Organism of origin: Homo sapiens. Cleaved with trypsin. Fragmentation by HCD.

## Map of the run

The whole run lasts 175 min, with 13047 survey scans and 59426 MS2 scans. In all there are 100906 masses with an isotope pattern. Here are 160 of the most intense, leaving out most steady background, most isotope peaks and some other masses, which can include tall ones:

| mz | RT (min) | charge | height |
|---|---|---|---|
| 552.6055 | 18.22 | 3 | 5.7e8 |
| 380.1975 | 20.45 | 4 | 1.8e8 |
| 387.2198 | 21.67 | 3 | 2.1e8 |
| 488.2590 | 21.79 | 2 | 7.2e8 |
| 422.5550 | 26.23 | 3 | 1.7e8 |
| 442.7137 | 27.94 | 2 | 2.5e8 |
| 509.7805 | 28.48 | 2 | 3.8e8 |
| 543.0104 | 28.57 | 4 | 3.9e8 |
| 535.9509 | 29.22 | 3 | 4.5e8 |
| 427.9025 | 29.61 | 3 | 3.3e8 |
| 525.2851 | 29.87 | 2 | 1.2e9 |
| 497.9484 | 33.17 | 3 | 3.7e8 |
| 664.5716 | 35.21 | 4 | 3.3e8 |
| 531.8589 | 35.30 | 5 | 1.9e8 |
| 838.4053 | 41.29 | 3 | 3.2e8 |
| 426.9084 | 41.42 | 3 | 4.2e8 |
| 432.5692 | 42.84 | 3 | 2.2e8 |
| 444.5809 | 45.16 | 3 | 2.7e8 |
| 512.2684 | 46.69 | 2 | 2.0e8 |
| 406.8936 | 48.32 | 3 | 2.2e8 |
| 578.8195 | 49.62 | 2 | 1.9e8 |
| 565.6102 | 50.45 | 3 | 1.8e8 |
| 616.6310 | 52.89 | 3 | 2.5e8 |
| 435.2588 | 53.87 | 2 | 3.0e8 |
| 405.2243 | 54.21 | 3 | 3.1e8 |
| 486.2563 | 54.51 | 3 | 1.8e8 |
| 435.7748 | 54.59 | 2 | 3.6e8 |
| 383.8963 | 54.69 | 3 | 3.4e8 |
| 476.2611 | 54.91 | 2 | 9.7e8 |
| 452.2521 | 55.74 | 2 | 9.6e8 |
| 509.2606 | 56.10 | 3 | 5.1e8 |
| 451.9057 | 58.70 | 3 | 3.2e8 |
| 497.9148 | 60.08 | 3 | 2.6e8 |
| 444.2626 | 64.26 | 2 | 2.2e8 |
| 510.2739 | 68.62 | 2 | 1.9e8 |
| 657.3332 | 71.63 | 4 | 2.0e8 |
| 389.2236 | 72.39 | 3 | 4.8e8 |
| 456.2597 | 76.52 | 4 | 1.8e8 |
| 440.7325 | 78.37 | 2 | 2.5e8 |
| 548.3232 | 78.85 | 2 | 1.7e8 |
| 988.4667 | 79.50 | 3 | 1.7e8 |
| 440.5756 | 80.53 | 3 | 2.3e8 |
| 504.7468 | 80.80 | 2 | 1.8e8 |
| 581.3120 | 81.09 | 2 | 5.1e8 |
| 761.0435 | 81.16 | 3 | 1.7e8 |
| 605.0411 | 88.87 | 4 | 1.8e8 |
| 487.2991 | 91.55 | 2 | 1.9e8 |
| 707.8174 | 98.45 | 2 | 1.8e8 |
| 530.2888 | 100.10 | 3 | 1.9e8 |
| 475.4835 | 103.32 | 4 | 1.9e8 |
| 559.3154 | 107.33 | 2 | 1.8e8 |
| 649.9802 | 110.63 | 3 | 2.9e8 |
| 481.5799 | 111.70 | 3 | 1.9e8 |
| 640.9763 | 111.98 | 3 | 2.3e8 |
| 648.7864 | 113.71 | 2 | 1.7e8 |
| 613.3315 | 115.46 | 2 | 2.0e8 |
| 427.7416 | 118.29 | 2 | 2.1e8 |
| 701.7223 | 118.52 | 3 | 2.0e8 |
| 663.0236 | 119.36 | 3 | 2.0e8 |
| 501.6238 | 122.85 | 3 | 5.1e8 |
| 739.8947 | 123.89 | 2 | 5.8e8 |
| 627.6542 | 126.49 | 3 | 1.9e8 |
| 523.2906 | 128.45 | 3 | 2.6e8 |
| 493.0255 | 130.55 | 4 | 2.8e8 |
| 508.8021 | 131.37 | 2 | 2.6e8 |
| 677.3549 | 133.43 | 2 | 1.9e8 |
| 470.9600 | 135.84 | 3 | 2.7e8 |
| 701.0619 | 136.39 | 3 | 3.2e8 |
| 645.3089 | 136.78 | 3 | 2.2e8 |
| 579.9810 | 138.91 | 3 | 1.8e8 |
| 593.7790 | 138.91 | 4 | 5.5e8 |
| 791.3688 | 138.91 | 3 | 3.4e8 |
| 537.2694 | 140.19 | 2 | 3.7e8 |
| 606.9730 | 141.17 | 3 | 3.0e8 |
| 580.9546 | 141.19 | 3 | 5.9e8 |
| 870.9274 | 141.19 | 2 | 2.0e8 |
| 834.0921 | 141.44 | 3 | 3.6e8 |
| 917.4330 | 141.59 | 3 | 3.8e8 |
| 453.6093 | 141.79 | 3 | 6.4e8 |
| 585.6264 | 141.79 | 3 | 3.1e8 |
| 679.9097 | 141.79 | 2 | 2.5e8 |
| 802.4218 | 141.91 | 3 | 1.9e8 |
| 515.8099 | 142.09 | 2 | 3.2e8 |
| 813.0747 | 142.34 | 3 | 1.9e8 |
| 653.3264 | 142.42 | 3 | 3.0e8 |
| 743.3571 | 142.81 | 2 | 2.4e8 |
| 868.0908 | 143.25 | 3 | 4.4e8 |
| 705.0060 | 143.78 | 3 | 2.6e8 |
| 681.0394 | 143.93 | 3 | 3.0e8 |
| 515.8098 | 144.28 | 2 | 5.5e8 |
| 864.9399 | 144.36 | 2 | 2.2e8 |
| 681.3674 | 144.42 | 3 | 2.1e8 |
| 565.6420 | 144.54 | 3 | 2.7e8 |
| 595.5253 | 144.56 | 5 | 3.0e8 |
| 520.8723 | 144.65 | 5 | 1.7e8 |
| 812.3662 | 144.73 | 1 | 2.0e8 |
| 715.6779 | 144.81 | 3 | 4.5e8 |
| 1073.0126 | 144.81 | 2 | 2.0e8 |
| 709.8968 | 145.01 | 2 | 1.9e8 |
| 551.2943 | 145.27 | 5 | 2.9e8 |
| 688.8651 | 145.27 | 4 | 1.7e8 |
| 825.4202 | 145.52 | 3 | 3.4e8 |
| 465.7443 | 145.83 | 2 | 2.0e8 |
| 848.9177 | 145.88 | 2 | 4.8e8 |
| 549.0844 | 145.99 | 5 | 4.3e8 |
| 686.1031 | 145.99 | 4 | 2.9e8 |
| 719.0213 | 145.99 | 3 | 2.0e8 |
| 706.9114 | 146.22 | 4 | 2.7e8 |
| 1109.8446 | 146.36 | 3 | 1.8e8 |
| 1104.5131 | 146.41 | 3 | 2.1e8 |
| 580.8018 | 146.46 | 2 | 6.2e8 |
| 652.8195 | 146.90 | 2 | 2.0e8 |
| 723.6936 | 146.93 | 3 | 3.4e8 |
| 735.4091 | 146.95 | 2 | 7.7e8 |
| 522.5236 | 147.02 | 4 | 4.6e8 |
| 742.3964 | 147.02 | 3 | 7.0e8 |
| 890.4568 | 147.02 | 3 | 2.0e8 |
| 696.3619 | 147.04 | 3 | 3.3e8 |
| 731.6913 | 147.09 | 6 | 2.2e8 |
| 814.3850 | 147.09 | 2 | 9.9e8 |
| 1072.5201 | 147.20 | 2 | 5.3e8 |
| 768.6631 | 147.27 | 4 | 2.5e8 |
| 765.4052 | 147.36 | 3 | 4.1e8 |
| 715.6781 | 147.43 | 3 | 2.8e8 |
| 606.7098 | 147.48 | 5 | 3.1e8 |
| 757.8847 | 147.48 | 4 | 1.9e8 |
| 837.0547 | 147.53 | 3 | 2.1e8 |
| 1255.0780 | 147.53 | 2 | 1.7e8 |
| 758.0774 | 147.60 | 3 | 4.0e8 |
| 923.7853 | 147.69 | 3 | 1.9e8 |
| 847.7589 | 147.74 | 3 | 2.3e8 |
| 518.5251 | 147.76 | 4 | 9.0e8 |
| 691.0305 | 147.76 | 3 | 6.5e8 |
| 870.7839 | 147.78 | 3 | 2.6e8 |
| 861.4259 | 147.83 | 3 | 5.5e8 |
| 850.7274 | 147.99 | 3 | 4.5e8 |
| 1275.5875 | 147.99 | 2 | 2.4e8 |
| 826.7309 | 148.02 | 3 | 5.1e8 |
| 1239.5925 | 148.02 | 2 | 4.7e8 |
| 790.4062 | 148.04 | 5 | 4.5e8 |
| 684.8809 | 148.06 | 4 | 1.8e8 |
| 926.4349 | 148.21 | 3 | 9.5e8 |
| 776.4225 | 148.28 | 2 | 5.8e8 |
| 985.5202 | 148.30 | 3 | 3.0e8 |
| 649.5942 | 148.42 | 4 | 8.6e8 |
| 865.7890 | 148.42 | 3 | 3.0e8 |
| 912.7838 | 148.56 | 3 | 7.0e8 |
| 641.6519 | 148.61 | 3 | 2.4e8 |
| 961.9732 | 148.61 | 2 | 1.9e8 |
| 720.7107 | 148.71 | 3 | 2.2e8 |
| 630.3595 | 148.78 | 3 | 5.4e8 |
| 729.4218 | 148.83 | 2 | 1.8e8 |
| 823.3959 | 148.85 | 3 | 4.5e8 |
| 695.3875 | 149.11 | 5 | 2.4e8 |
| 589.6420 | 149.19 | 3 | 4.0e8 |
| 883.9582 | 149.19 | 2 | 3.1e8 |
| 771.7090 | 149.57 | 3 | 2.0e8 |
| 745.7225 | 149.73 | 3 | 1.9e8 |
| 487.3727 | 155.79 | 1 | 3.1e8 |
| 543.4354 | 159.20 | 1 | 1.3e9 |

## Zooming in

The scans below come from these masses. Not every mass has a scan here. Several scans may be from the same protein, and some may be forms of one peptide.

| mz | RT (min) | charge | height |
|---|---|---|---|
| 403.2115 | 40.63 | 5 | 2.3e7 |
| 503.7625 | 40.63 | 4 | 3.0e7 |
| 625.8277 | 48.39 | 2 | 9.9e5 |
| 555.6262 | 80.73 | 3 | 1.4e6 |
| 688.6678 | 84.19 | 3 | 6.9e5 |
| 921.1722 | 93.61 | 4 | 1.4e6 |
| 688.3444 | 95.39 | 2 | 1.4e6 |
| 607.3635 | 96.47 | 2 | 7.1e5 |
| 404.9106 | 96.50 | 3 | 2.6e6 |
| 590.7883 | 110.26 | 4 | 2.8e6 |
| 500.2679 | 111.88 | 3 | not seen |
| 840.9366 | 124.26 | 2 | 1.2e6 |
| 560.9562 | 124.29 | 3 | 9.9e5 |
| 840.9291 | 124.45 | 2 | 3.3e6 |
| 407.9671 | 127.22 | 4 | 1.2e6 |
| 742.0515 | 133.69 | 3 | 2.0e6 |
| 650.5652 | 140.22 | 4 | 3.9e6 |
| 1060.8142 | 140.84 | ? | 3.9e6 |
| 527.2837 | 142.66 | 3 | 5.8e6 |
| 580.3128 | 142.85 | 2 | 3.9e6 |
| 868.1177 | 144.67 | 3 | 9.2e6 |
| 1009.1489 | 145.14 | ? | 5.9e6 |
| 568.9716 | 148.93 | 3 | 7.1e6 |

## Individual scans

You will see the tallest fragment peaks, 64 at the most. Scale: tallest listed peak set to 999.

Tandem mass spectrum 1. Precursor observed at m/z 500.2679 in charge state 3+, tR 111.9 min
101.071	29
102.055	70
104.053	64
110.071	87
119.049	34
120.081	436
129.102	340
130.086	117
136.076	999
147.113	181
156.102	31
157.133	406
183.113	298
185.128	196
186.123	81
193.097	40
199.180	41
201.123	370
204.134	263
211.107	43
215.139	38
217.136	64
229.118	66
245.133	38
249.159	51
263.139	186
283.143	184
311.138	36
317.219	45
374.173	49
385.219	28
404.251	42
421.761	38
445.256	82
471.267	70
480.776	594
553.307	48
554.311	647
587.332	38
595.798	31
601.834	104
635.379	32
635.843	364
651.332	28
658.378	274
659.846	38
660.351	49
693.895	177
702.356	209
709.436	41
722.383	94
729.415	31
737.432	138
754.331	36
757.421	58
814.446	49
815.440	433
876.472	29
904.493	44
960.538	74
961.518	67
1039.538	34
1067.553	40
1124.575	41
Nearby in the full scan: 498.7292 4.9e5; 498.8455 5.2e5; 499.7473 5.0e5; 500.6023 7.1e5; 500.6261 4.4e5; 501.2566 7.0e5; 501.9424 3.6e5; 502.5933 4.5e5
Matched peaks:
- 147.113: y1+
- 204.134: y2+
- 317.219: y3+
- 404.251: y4+
- 445.256: y8++
- 960.538: y9+
- 480.776: y9++
- 554.311: y10++
- 635.843: y11++
- 229.118: b2+
- 129.102: y1-H2O+
- 130.086: y1-NH3+
- 186.123: y2-H2O+
- 211.107: b2-H2O+
- 374.173: b3-H2O+
- 102.055: a1+
- 201.123: a2+
- 263.139: internal-VY
- 283.143: internal-YF-CO
- 311.138: internal-YF
- 385.219: internal-ERV
- 120.081: imm F
- 136.076: imm Y
Peptide call: EVYFAERVTSLGK, very high, 99%

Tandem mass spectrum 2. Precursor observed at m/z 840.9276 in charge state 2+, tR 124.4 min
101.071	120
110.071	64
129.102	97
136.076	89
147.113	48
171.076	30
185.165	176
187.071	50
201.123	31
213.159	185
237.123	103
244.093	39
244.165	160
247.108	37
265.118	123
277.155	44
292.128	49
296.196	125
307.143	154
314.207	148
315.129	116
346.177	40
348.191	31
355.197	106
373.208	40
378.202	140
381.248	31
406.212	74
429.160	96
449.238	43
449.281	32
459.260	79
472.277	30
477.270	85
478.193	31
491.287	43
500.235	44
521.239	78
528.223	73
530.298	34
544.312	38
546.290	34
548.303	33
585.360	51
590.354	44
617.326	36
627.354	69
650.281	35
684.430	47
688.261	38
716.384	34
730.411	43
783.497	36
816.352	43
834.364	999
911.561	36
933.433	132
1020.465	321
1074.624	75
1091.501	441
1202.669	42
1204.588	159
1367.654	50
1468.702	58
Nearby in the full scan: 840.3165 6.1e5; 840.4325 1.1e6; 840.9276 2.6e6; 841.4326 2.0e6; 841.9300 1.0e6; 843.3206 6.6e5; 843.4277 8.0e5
Matched peaks:
- 147.113: y1+
- 307.143: y2+
- 406.212: y3+
- 521.239: y4+
- 650.281: y5+
- 834.364: y7+
- 933.433: y8+
- 1020.465: y9+
- 1091.501: y10+
- 1204.588: y11+
- 1367.654: y12+
- 1468.702: y13+
- 213.159: b2+
- 314.207: b3+
- 477.270: b4+
- 590.354: b5+
- 129.102: y1-H2O+
- 816.352: y7-H2O+
- 296.196: b3-H2O+
- 459.260: b4-H2O+
- 730.411: b7-H2O+
- 185.165: a2+
- 201.123: internal-VT
- 237.123: internal-TY-CO
- 247.108: internal-TY-H2O
- 265.118: internal-TY
- 277.155: internal-YL
- 348.191: internal-YLA
- 355.197: internal-ASVP
- 378.202: internal-TYL
- 429.160: internal-PSED
- 449.238: internal-TYLA
- 688.261: internal-PSEDVC[Carbamidomethyl]
- 136.076: imm Y
Peptide call: LVTYLASVPSEDVC[Carbamidomethyl]K, very high, 99%

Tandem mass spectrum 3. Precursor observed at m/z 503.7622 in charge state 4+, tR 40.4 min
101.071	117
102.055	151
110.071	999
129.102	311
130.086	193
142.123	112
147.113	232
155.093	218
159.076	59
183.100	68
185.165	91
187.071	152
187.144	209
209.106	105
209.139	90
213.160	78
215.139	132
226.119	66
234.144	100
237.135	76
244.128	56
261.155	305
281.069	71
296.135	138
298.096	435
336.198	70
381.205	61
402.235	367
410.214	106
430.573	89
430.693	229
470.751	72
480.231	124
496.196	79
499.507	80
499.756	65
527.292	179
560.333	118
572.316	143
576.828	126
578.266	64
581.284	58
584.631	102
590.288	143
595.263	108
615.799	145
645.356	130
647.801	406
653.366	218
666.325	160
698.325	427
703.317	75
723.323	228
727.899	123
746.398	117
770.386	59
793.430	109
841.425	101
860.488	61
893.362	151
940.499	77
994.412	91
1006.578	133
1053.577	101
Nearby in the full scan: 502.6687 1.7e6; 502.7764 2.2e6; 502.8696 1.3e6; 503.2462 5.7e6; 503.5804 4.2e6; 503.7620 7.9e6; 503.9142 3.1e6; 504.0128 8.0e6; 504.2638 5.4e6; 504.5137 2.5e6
Matched peaks:
- 147.113: y1+
- 261.155: y2+
- 770.386: y6+
- 841.425: y7+
- 940.499: y8+
- 470.751: y8++
- 1053.577: y9+
- 527.292: y9++
- 576.828: y10++
- 645.356: y11++
- 430.573: y11+++
- 572.316: y15+++
- 298.096: b2+
- 496.196: b4+
- 595.263: b5+
- 723.323: b6+
- 430.693: b7++
- 480.231: b8++
- 584.631: b15+++
- 129.102: y1-H2O+
- 130.086: y1-NH3+
- 244.128: y2-NH3+
- 499.507: precursor-NH3++++
- 185.165: internal-VL-CO
- 209.139: internal-HV-CO
- 213.160: internal-VL
- 237.135: internal-HV
- 101.071: imm Q
- 110.071: imm H
- 499.756: precursor-NH3++++ isotope
Peptide call: HC[Carbamidomethyl]PTVQHVLVAHRTDNK, very high, 99%

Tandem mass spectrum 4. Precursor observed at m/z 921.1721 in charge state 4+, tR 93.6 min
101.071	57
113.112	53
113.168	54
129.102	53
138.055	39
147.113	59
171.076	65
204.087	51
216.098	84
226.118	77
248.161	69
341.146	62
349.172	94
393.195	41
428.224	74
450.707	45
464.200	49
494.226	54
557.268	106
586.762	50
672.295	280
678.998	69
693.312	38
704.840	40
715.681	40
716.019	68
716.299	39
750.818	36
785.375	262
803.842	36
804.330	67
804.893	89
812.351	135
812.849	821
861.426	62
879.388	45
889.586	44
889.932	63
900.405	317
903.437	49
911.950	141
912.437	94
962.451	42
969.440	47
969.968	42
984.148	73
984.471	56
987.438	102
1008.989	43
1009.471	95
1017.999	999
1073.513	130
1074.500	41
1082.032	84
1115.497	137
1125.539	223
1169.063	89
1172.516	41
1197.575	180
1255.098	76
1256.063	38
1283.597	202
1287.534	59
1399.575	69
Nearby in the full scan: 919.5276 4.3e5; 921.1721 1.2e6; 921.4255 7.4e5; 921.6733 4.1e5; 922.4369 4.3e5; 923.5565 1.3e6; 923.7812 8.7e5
Matched peaks:
- 147.113: y1+
- 349.172: y3+
- 464.200: y4+
- 704.840: y13++
- 804.893: y15++
- 911.950: y17++
- 1017.999: y19++
- 678.998: y19+++
- 1082.032: y20++
- 1125.539: y21++
- 1169.063: y22++
- 1197.575: y23++
- 1255.098: y24++
- 1283.597: y25++
- 428.224: b4+
- 557.268: b5+
- 672.295: b6+
- 785.375: b7+
- 393.195: b7++
- 900.405: b8+
- 450.707: b8++
- 987.438: b9+
- 494.226: b9++
- 1115.497: b10+
- 1172.516: b11+
- 586.762: b11++
- 1287.534: b12+
- 716.299: b14++
- 129.102: y1-H2O+
- 903.437: y17-NH3++
- 1008.989: y19-H2O++
- 1073.513: y20-NH3++
- 750.818: b15-H2O++
- 216.098: internal-SQ
- 226.118: internal-QP
- 341.146: internal-QPD
- 101.071: imm Q
Peptide call: RDGVEDIDSQGDGSSQPDTISIASRTSQNTVDSDK selected as M+1, very high, 99%

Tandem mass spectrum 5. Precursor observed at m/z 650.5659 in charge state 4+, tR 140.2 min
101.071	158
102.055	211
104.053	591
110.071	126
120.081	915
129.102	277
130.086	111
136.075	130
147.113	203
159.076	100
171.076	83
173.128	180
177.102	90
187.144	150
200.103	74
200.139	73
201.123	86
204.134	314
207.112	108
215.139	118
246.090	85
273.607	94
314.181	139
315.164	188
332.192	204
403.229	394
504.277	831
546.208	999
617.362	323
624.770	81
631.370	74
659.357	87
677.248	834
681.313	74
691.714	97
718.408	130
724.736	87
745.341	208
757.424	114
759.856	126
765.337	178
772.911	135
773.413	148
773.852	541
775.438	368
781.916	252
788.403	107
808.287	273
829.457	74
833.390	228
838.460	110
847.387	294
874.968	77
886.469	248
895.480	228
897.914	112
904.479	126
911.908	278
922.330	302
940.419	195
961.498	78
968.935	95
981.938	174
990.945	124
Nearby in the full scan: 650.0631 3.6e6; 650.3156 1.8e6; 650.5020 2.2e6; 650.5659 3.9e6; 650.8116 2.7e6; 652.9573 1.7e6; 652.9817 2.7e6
Matched peaks:
- 147.113: y1+
- 204.134: y2+
- 332.192: y3+
- 403.229: y4+
- 504.277: y5+
- 617.362: y6+
- 718.408: y7+
- 904.479: y9+
- 781.916: y15++
- 838.460: y16++
- 895.480: y17++
- 546.208: b4+
- 273.607: b4++
- 677.248: b5+
- 808.287: b6+
- 922.330: b7+
- 624.770: b10++
- 681.313: b11++
- 745.341: b12++
- 773.852: b13++
- 847.387: b14++
- 911.908: b15++
- 940.419: b16++
- 990.945: b17++
- 129.102: y1-H2O+
- 130.086: y1-NH3+
- 314.181: y3-H2O+
- 315.164: y3-NH3+
- 757.424: y8-H2O+
- 886.469: y9-H2O+
- 772.911: y15-H2O++
- 829.457: y16-H2O++
- 765.337: b13-NH3++
- 981.938: b17-H2O++
- 159.076: internal-GT
- 187.144: internal-TL-CO
- 200.103: internal-AQ
- 215.139: internal-TL
- 246.090: internal-MN
- 101.071: imm Q
- 102.055: imm E
- 104.053: imm M
- 120.081: imm F
- 773.413: y15-H2O++ isotope
Peptide call: RC[Carbamidomethyl]NDMMNLGRLQGFEGTLTAQGK selected as M+2, very high, 99%

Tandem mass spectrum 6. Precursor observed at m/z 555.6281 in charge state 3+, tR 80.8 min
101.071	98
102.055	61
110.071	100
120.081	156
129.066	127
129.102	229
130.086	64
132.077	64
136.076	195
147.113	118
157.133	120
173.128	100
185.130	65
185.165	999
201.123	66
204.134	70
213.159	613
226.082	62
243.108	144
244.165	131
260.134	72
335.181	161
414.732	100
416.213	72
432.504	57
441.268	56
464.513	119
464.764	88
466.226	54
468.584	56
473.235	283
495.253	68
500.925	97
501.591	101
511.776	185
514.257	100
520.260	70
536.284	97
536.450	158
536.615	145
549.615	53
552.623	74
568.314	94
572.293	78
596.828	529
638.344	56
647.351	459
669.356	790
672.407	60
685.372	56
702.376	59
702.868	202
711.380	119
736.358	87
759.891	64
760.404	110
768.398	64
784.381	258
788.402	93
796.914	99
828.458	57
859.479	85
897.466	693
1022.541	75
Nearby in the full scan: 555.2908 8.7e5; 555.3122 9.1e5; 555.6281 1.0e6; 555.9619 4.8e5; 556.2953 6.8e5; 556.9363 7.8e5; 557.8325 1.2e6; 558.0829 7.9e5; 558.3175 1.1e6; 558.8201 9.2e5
Matched peaks:
- 147.113: y1+
- 244.165: y2+
- 760.404: y6+
- 859.479: y7+
- 1022.541: y8+
- 511.776: y8++
- 568.314: y9++
- 596.828: y10++
- 647.351: y11++
- 711.380: y12++
- 768.398: y13++
- 796.914: y14++
- 129.066: b2+
- 243.108: b3+
- 129.102: y1-H2O+
- 130.086: y1-NH3+
- 638.344: y11-H2O++
- 702.376: y12-H2O++
- 702.868: y12-NH3++
- 759.891: y13-NH3++
- 788.402: y14-NH3++
- 226.082: b3-NH3+
- 101.071: a2+
- 549.615: precursor-NH3+++
- 136.076: imm Y
Peptide call: AGNQTGLYVLRC[Carbamidomethyl]SPK selected as M+1, high, 90%

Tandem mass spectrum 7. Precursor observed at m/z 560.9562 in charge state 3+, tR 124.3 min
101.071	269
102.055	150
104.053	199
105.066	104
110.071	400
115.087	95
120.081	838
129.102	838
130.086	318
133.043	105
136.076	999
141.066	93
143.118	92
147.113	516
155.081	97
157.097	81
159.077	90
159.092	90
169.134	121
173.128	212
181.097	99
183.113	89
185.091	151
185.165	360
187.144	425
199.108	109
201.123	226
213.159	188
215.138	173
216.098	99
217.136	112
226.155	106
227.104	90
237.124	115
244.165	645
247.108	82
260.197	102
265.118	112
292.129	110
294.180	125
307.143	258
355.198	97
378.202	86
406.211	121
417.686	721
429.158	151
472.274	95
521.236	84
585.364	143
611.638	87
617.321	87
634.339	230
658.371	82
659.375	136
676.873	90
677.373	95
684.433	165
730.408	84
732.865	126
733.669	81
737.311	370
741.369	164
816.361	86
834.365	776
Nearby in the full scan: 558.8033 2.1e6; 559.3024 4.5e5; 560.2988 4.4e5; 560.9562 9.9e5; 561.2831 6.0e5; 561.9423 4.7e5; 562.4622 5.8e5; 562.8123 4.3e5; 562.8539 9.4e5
The same neutral mass as scan 2, in a different charge state and at about the same time. Shared peaks include scan 2's b2+, y1+, y2+, y3+, y4+ and y7+.
Matched peaks:
- 147.113: y1+
- 307.143: y2+
- 406.211: y3+
- 521.236: y4+
- 737.311: y6+
- 834.365: y7+
- 417.686: y7++
- 213.159: b2+
- 129.102: y1-H2O+
- 130.086: y1-NH3+
- 816.361: y7-H2O+
- 730.408: b7-H2O+
- 185.165: a2+
- 355.198: internal-ASVP
- 378.202: internal-TYL
- 429.158: internal-PSED
- 102.055: imm E
- 133.043: imm C(cam)
- 136.076: imm Y
Peptide call: LVTYLASVPSEDVC[Carbamidomethyl]K, very high, 99%

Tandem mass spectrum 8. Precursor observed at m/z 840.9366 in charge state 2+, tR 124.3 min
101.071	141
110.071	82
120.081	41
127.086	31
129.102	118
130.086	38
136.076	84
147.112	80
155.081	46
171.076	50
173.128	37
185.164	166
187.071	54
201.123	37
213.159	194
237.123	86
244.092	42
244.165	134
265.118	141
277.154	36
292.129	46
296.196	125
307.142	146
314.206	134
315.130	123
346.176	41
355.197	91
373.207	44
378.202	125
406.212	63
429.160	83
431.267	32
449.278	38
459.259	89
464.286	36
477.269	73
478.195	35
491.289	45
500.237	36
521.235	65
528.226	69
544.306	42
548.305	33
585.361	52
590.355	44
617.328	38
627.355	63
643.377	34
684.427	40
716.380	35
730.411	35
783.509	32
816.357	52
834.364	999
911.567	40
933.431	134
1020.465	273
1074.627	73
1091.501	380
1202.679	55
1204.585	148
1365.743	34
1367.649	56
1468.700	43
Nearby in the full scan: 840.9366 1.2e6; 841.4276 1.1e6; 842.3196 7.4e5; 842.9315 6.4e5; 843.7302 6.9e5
The same neutral mass as scan 7, in a different charge state and at about the same time. Recurring here: scan 7's b2+, y1+, y2+, y3+, y4+ and y7+.
Matched peaks:
- 147.112: y1+
- 307.142: y2+
- 406.212: y3+
- 521.235: y4+
- 834.364: y7+
- 933.431: y8+
- 1020.465: y9+
- 1091.501: y10+
- 1204.585: y11+
- 1367.649: y12+
- 1468.700: y13+
- 213.159: b2+
- 314.206: b3+
- 477.269: b4+
- 590.355: b5+
- 129.102: y1-H2O+
- 130.086: y1-NH3+
- 816.357: y7-H2O+
- 296.196: b3-H2O+
- 459.259: b4-H2O+
- 643.377: b6-H2O+
- 730.411: b7-H2O+
- 185.164: a2+
- 449.278: a4+
- 173.128: internal-VT-CO
- 201.123: internal-VT
- 237.123: internal-TY-CO
- 265.118: internal-TY
- 277.154: internal-YL
- 355.197: internal-ASVP
- 378.202: internal-TYL
- 429.160: internal-PSED
- 528.226: internal-PSEDV
- 136.076: imm Y
Peptide call: LVTYLASVPSEDVC[Carbamidomethyl]K, high, 90%

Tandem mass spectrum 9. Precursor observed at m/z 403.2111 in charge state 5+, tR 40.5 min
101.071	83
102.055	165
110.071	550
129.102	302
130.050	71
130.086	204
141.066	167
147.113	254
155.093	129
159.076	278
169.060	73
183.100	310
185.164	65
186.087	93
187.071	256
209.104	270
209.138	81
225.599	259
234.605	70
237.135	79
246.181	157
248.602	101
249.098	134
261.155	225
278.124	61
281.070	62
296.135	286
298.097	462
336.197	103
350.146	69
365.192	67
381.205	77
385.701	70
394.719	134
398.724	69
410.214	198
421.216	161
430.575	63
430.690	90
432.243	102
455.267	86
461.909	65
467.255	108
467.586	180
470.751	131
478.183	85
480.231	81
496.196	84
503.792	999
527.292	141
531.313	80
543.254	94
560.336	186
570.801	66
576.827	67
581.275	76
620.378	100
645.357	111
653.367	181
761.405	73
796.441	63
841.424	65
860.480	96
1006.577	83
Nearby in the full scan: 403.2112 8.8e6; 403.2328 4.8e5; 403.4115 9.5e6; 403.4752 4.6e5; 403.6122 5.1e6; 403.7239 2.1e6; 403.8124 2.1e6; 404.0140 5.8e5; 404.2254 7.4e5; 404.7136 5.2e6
The same neutral mass as scan 3, in a different charge state and at about the same time. The peaks in common include that scan's y1+, y2+, y7+, y8++, y9++, y10++, y11++ and y11+++.
Matched peaks:
- 147.113: y1+
- 261.155: y2+
- 385.701: y6++
- 841.424: y7+
- 421.216: y7++
- 470.751: y8++
- 527.292: y9++
- 576.827: y10++
- 645.357: y11++
- 430.575: y11+++
- 298.097: b2+
- 496.196: b4+
- 248.602: b4++
- 430.690: b7++
- 480.231: b8++
- 129.102: y1-H2O+
- 130.086: y1-NH3+
- 478.183: b4-H2O+
- 365.192: internal-VQH
- 101.071: imm Q
- 110.071: imm H
Peptide call: HC[Carbamidomethyl]PTVQHVLVAHRTDNK, very high, 99%

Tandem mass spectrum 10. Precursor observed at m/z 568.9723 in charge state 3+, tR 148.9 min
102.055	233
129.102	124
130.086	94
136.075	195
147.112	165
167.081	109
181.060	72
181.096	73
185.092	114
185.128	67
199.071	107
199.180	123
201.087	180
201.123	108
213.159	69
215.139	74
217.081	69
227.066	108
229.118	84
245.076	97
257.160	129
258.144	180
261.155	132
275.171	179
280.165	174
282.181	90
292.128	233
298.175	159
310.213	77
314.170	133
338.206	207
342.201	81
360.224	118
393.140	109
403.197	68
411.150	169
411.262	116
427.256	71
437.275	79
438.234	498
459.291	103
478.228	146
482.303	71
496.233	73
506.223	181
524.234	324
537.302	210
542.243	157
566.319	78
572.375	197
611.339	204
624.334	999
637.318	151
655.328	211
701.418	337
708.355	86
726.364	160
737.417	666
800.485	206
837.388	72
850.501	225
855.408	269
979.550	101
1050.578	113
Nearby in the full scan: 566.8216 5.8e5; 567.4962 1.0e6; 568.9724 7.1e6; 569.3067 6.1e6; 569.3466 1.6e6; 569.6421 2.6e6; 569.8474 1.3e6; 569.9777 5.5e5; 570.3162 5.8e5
Matched peaks:
- 147.112: y1+
- 275.171: y2+
- 438.234: y3+
- 537.302: y4+
- 624.334: y5+
- 737.417: y6+
- 850.501: y7+
- 979.550: y8+
- 1050.578: y9+
- 245.076: b2+
- 542.243: b5+
- 655.328: b6+
- 726.364: b7+
- 855.408: b8+
- 129.102: y1-H2O+
- 130.086: y1-NH3+
- 257.160: y2-H2O+
- 258.144: y2-NH3+
- 227.066: b2-H2O+
- 411.150: b4-H2O+
- 524.234: b5-H2O+
- 637.318: b6-H2O+
- 708.355: b7-H2O+
- 102.055: a1+
- 217.081: a2+
- 167.081: internal-PS-H2O
- 185.092: internal-PS
- 185.128: internal-IA
- 201.087: internal-AE
- 201.123: internal-SI
- 280.165: internal-PSI-H2O
- 292.128: internal-YQ
- 298.175: internal-PSI
- 314.170: internal-IAE
- 411.262: internal-PSII
- 427.256: internal-IIAE
- 478.228: internal-SVYQ
- 611.339: internal-PSIIAE
- 136.075: imm Y
Peptide call: EDPSIIAEILSVYQK, very high, 99%

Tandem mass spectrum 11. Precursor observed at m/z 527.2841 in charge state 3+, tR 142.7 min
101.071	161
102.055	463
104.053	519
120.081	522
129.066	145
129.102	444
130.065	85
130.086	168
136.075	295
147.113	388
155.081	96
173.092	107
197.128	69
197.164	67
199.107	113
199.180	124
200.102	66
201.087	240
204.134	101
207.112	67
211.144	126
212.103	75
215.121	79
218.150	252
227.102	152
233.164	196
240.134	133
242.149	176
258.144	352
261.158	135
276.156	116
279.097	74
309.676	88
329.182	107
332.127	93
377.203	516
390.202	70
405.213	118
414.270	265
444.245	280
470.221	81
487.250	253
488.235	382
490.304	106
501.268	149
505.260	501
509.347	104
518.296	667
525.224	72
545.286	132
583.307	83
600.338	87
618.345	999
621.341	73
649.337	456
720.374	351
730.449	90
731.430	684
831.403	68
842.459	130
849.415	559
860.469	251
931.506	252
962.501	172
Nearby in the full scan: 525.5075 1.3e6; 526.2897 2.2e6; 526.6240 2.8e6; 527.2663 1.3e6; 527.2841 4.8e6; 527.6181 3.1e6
Matched peaks:
- 147.113: y1+
- 276.156: y2+
- 377.203: y3+
- 505.260: y4+
- 618.345: y5+
- 309.676: y5++
- 731.430: y6+
- 860.469: y7+
- 931.506: y8+
- 258.144: b2+
- 405.213: b3+
- 518.296: b4+
- 649.337: b5+
- 720.374: b6+
- 849.415: b7+
- 962.501: b8+
- 129.102: y1-H2O+
- 130.086: y1-NH3+
- 487.250: y4-H2O+
- 488.235: y4-NH3+
- 600.338: y5-H2O+
- 842.459: y7-H2O+
- 240.134: b2-H2O+
- 501.268: b4-NH3+
- 831.403: b7-H2O+
- 490.304: a4+
- 621.341: a5+
- 173.092: internal-AE-CO
- 201.087: internal-AE
- 233.164: internal-FI-CO
- 242.149: internal-LQ
- 261.158: internal-FI
- 332.127: internal-MAE
- 390.202: internal-EFI
- 101.071: imm Q
- 102.055: imm E
- 104.053: imm M
- 120.081: imm F
Peptide call: KEFIMAELLQTEK, moderate, 65%; KEFIMAELIQTEK, very low, 30%
I/L variants: identical fragment masses.

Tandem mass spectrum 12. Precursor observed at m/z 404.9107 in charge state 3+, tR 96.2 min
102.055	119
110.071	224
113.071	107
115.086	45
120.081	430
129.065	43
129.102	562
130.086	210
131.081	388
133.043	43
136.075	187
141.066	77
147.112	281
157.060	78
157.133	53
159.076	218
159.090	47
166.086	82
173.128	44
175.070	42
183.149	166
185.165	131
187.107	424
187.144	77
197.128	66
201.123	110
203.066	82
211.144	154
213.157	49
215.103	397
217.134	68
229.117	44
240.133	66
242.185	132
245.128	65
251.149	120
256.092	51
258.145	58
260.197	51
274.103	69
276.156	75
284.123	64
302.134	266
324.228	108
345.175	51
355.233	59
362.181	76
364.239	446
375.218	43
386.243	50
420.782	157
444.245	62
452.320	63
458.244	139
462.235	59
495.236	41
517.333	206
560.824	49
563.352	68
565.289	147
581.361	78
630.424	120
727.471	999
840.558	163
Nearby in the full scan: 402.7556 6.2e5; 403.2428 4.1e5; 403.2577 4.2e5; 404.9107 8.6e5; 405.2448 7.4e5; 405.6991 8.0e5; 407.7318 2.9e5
Matched peaks:
- 147.112: y1+
- 276.156: y2+
- 517.333: y4+
- 630.424: y5+
- 727.471: y6+
- 364.239: y6++
- 840.558: y7+
- 420.782: y7++
- 159.076: b2+
- 274.103: b3+
- 129.102: y1-H2O+
- 130.086: y1-NH3+
- 258.145: y2-H2O+
- 386.243: y3-H2O+
- 355.233: y6-H2O++
- 141.066: b2-H2O+
- 256.092: b3-H2O+
- 131.081: a2+
- 175.070: internal-SD-CO
- 183.149: internal-LP-CO
- 185.165: internal-VL-CO
- 187.107: internal-DV-CO
- 203.066: internal-SD
- 211.144: internal-LP
- 213.157: internal-VL
- 215.103: internal-DV
- 242.185: internal-LK
- 284.123: internal-SDV-H2O
- 302.134: internal-SDV
- 324.228: internal-LPI
- 452.320: internal-PILK
- 581.361: internal-PILKE
- 102.055: imm E
Peptide call: ASDVLPILKEK, very high, 99%

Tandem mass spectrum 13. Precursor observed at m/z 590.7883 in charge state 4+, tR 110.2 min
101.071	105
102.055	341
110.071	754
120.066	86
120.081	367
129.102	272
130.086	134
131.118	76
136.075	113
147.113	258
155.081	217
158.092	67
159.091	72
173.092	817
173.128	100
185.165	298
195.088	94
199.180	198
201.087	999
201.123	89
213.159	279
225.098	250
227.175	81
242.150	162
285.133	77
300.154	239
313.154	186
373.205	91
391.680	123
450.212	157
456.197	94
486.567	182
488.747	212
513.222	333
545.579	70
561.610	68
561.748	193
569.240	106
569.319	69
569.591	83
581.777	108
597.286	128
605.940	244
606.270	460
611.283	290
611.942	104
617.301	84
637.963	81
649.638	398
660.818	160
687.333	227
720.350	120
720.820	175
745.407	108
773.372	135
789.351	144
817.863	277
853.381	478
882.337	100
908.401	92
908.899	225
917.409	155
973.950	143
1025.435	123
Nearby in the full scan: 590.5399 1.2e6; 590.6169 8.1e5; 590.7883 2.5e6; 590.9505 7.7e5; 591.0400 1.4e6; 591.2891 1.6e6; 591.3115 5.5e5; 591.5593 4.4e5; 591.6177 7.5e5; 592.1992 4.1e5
Matched peaks:
- 147.113: y1+
- 488.747: y8++
- 581.777: y10++
- 720.820: y12++
- 789.351: y13++
- 817.863: y14++
- 545.579: y14+++
- 853.381: y15++
- 917.409: y16++
- 611.942: y16+++
- 973.950: y17++
- 649.638: y17+++
- 687.333: y18+++
- 720.350: y19+++
- 201.087: b2+
- 300.154: b3+
- 129.102: y1-H2O+
- 130.086: y1-NH3+
- 908.401: y16-H2O++
- 908.899: y16-NH3++
- 173.092: a2+
- 185.165: internal-VL-CO
- 195.088: internal-GH
- 199.180: internal-LL-CO
- 213.159: internal-VL
- 227.175: internal-LL
- 242.150: internal-LQ
- 101.071: imm Q
- 102.055: imm E
- 110.071: imm H
- 136.075: imm Y
Peptide call: AEVLLQAGHYDADAIREC[Carbamidomethyl]AEK selected as M+1, very high, 99%

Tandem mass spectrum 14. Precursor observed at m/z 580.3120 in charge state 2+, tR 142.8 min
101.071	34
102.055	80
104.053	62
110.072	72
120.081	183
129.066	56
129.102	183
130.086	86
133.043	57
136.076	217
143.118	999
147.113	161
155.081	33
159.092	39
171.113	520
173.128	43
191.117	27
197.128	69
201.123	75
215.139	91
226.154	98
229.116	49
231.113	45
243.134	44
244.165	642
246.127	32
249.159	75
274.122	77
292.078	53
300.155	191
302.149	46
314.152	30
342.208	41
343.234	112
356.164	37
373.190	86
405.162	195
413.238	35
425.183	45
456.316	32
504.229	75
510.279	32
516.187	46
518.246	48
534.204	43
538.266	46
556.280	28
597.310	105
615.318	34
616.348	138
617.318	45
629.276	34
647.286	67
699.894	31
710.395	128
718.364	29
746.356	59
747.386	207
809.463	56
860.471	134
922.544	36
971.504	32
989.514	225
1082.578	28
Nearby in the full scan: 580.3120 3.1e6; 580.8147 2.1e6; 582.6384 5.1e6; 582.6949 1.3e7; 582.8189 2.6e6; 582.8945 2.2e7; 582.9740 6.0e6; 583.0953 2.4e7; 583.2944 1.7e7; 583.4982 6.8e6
Matched peaks:
- 147.113: y1+
- 244.165: y2+
- 343.234: y3+
- 456.316: y4+
- 616.348: y5+
- 747.386: y6+
- 860.471: y7+
- 989.514: y8+
- 171.113: b2+
- 300.155: b3+
- 413.238: b4+
- 129.102: y1-H2O+
- 130.086: y1-NH3+
- 226.154: y2-H2O+
- 971.504: y8-H2O+
- 143.118: a2+
- 197.128: internal-VP
- 201.123: internal-VE-CO
- 215.139: internal-EL-CO
- 229.116: internal-VE
- 243.134: internal-EL
- 246.127: internal-C[Carbamidomethyl]L-CO
- 274.122: internal-C[Carbamidomethyl]L
- 292.078: internal-MC[Carbamidomethyl]
- 373.190: internal-C[Carbamidomethyl]LV
- 405.162: internal-LMC[Carbamidomethyl]
- 504.229: internal-MC[Carbamidomethyl]LV
- 518.246: internal-LMC[Carbamidomethyl]L
- 534.204: internal-ELMC[Carbamidomethyl]
- 102.055: imm E
- 104.053: imm M
- 133.043: imm C(cam)
Peptide call: AVELMC[Carbamidomethyl]LVPK, very high, 99%

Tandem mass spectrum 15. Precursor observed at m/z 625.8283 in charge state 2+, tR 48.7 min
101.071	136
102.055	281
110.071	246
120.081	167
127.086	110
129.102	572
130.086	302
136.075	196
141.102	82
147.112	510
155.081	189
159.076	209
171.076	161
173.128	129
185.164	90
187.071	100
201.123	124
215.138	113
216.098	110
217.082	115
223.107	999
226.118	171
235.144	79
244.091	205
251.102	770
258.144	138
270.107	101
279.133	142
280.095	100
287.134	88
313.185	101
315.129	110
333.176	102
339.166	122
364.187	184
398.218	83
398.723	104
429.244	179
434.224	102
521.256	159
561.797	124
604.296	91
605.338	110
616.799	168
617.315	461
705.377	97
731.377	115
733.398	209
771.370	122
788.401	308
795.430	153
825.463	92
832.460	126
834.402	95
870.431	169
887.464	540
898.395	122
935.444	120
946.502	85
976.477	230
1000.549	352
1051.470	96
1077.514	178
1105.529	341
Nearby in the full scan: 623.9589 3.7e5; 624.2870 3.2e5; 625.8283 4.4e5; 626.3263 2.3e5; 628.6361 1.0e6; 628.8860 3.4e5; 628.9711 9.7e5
Matched peaks:
- 788.401: y7+
- 887.464: y8+
- 1000.549: y9+
- 251.102: b2+
- 364.187: b3+
- 733.398: b6+
- 832.460: b7+
- 946.502: b8+
- 102.055: y1-H2O+
- 159.076: y2-H2O+
- 287.134: y3-H2O+
- 771.370: y7-NH3+
- 870.431: y8-NH3+
- 223.107: a2+
- 617.315: precursor-NH3++
- 101.071: imm Q
- 136.075: imm Y
Peptide call: SYIVNRVNQGT, very high, 99%

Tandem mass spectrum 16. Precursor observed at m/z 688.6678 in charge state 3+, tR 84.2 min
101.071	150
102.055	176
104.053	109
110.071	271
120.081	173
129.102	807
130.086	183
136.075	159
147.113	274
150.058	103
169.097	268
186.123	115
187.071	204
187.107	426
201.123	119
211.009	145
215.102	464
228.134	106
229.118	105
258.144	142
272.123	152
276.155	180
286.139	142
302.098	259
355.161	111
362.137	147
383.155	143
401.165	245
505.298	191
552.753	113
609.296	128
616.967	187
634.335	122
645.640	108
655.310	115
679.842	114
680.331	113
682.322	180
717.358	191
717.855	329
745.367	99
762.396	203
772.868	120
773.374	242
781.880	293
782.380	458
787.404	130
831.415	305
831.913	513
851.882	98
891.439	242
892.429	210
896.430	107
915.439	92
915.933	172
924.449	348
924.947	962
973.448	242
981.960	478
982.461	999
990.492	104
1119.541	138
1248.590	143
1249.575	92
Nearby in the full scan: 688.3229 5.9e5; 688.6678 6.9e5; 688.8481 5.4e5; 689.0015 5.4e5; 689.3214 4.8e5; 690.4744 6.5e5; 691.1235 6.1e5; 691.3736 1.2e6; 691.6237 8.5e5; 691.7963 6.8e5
Matched peaks: -
Peptide call: no peptide assigned

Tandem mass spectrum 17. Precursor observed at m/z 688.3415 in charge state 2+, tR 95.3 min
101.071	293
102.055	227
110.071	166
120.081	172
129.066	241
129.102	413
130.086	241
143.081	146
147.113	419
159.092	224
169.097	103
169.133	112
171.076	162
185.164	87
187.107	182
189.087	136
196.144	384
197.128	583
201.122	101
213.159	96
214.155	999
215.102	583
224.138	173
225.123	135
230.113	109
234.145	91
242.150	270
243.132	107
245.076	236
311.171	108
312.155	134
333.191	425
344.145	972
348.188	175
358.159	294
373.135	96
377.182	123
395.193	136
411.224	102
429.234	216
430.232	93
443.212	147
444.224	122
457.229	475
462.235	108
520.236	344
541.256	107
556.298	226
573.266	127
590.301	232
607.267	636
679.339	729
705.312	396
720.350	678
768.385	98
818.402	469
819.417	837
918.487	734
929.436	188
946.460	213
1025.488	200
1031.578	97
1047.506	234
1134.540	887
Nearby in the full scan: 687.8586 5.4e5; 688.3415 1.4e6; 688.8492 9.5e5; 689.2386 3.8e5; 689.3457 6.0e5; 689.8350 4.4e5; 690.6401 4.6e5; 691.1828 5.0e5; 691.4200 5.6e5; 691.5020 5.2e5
Matched peaks:
- 147.113: y1+
- 333.191: y2+
- 462.235: y3+
- 705.312: y5+
- 818.402: y6+
- 946.460: y7+
- 1047.506: y8+
- 1134.540: y9+
- 242.150: b2+
- 430.232: b4+
- 129.102: y1-H2O+
- 130.086: y1-NH3+
- 444.224: y3-H2O+
- 573.266: y4-NH3+
- 929.436: y7-NH3+
- 224.138: b2-H2O+
- 225.123: b2-NH3+
- 311.171: b3-H2O+
- 312.155: b3-NH3+
- 541.256: b5-NH3+
- 768.385: b7-H2O+
- 1025.488: b9-H2O+
- 101.071: a1+
- 214.155: a2+
- 679.339: precursor-H2O++
- 171.076: internal-ST-H2O
- 189.087: internal-ST
- 201.122: internal-IS
- 230.113: internal-TQ
- 373.135: internal-DQE
- 102.055: imm E
- 159.092: imm W
Peptide call: QISTQLDQEWK, high, 90%
Probable second peptide in the scan: VDEIVVLSGDNSK, 2+, precursor 687.86. Ions: b2+ 215.102, y2+ 234.145, b3+ 344.145, y3+ 348.188, b4+ 457.229, y5+ 520.236, b5+ 556.298, y6+ 607.267, y7+ 720.350, y8+ 819.417, y9+ 918.487

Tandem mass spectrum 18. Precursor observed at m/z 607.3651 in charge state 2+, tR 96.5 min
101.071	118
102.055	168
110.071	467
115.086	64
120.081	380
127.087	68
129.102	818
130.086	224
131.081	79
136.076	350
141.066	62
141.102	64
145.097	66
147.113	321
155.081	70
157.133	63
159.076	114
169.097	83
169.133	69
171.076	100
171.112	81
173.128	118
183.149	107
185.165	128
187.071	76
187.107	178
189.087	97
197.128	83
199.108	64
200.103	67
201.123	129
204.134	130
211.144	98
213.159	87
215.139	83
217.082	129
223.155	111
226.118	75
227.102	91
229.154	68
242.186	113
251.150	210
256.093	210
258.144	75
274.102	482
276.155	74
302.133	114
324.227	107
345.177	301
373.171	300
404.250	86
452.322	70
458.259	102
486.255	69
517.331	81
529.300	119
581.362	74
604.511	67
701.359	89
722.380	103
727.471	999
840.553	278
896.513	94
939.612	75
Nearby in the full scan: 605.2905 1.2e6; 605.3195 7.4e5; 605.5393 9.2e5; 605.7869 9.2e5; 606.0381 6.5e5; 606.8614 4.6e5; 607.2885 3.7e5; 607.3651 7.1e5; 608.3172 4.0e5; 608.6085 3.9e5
Matched peaks:
- 147.113: y1+
- 276.155: y2+
- 404.250: y3+
- 517.331: y4+
- 727.471: y6+
- 840.553: y7+
- 159.076: b2+
- 274.102: b3+
- 373.171: b4+
- 486.255: b5+
- 129.102: y1-H2O+
- 130.086: y1-NH3+
- 258.144: y2-H2O+
- 141.066: b2-H2O+
- 256.093: b3-H2O+
- 131.081: a2+
- 345.177: a4+
- 458.259: a5+
- 302.133: internal-SDV
- 324.227: internal-LPI
- 452.322: internal-PILK
- 581.362: internal-PILKE
- 102.055: imm E
Peptide call: ASDVLPILKEK selected as M+1, very high, 99%

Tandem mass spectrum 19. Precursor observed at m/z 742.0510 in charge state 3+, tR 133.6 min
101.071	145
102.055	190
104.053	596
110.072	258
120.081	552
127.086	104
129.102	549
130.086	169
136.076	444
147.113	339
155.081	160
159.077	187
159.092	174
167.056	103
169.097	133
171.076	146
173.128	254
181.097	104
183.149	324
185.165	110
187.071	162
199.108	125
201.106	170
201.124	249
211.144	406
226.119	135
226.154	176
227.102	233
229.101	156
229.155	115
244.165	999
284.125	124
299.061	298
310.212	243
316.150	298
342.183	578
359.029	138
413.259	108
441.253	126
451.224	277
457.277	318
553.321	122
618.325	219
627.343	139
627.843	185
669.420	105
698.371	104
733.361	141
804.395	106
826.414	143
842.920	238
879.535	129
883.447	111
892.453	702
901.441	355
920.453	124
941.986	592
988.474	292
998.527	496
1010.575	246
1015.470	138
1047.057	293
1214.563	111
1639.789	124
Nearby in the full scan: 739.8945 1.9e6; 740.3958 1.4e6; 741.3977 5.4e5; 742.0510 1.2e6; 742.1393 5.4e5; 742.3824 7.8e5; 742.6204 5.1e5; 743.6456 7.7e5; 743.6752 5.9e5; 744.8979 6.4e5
Matched peaks:
- 147.113: y1+
- 244.165: y2+
- 618.325: y5+
- 733.361: y6+
- 804.395: y7+
- 901.441: y8+
- 451.224: y8++
- 988.474: y9+
- 1214.563: y11+
- 842.920: y15++
- 892.453: y16++
- 941.986: y17++
- 998.527: y18++
- 1047.057: y19++
- 698.371: y19+++
- 229.101: b2+
- 342.183: b3+
- 441.253: b4+
- 627.343: b6+
- 1010.575: b9+
- 129.102: y1-H2O+
- 130.086: y1-NH3+
- 226.154: y2-H2O+
- 201.106: a2+
- 413.259: a4+
- 159.077: internal-AD-CO
- 169.097: internal-PA
- 183.149: internal-PL-CO
- 187.071: internal-AD
- 199.108: internal-PE-CO
- 211.144: internal-PL
- 227.102: internal-PE
- 284.125: internal-PAD
- 310.212: internal-PLV
- 102.055: imm E
- 104.053: imm M
Peptide call: MPLVVSRINPESPADTC[Carbamidomethyl]IPK, very high, 99%

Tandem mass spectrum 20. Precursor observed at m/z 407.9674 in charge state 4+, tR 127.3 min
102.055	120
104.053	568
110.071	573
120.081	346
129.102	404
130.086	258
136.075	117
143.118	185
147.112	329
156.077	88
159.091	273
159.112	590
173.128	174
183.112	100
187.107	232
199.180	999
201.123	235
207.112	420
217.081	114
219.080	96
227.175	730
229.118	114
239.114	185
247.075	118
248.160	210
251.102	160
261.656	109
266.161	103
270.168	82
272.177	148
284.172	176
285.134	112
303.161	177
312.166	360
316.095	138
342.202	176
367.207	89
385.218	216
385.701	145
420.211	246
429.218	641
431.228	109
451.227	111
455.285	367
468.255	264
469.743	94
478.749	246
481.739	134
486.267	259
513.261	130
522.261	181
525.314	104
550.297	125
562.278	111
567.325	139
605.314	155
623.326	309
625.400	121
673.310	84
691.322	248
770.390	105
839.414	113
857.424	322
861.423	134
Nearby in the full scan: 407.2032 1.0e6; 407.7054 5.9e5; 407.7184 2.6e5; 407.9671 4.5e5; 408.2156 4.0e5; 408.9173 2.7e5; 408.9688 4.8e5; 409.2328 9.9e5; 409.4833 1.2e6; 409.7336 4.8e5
Matched peaks:
- 147.112: y1+
- 248.160: y2+
- 385.218: y3+
- 486.267: y4+
- 623.326: y5+
- 312.166: y5++
- 770.390: y6+
- 385.701: y6++
- 857.424: y7+
- 429.218: y7++
- 478.749: y8++
- 522.261: y9++
- 227.175: b2+
- 455.285: b4+
- 129.102: y1-H2O+
- 130.086: y1-NH3+
- 367.207: y3-H2O+
- 468.255: y4-H2O+
- 605.314: y5-H2O+
- 303.161: y5-H2O++
- 839.414: y7-H2O+
- 420.211: y7-H2O++
- 469.743: y8-H2O++
- 513.261: y9-H2O++
- 199.180: a2+
- 159.112: internal-SV-CO
- 187.107: internal-SV
- 201.123: internal-LD-CO
- 219.080: internal-MS
- 229.118: internal-LD
- 239.114: internal-HT
- 247.075: internal-DM
- 285.134: internal-FH
- 342.202: internal-LLD
- 104.053: imm M
- 110.071: imm H
- 120.081: imm F
Peptide call: LLLDMSVSFHTHTK, very high, 99%

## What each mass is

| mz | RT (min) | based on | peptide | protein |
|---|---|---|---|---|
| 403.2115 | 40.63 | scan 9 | HC[Carbamidomethyl]PTVQHVLVAHRTDNK | ACSS1 |
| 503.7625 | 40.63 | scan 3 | HC[Carbamidomethyl]PTVQHVLVAHRTDNK | ACSS1 |
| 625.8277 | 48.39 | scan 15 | SYIVNRVNQGT | KALRN |
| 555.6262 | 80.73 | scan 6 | AGNQTGLYVLRC[Carbamidomethyl]SPK selected as M+1 | JAK2 |
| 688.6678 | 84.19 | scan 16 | unknown | - |
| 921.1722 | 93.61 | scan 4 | RDGVEDIDSQGDGSSQPDTISIASRTSQNTVDSDK selected as M+1 | KALRN |
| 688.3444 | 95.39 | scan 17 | QISTQLDQEWK | KALRN |
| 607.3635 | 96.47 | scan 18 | ASDVLPILKEK selected as M+1 | KALRN |
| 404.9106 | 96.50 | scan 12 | ASDVLPILKEK | KALRN |
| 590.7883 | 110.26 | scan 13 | AEVLLQAGHYDADAIREC[Carbamidomethyl]AEK selected as M+1 | KALRN |
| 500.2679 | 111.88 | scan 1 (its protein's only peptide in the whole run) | EVYFAERVTSLGK | CRIP1 (rests on one peptide) |
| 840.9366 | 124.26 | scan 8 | LVTYLASVPSEDVC[Carbamidomethyl]K | KALRN |
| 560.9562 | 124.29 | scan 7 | LVTYLASVPSEDVC[Carbamidomethyl]K | KALRN |
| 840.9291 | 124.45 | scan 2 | LVTYLASVPSEDVC[Carbamidomethyl]K | KALRN |
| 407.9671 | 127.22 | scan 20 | LLLDMSVSFHTHTK | KALRN |
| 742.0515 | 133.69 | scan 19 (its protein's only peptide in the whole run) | MPLVVSRINPESPADTC[Carbamidomethyl]IPK | PTPN3 (rests on one peptide) |
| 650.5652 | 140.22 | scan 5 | RC[Carbamidomethyl]NDMMNLGRLQGFEGTLTAQGK selected as M+2 | KALRN |
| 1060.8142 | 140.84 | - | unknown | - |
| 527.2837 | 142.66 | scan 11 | KEFIMAELLQTEK (I or L uncertain) | KALRN (or a close relative) |
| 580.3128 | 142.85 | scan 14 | AVELMC[Carbamidomethyl]LVPK | KALRN |
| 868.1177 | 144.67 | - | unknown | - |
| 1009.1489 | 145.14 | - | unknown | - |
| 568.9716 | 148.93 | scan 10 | EDPSIIAEILSVYQK | ACSS1 |

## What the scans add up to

- Scans 2, 4, 5, 7, 8, 11, 12, 13, 14, 15, 17, 18 and 20: 10 peptides of Kalirin (KALRN, O60229). These scans cover residues 32-42, 77-91, 391-401, 638-651, 963-983, 1282-1294, 1609-1643, 2090-2122 and 2976-2986 of its 2986 residues. 1 of the peptides could also come from a close relative.
- Scans 3, 9 and 10: 2 peptides of Acetyl-coenzyme A synthetase 2-like, mitochondrial (ACSS1, Q9NUB1). These scans cover residues 241-257 and 666-680 of its 689 residues.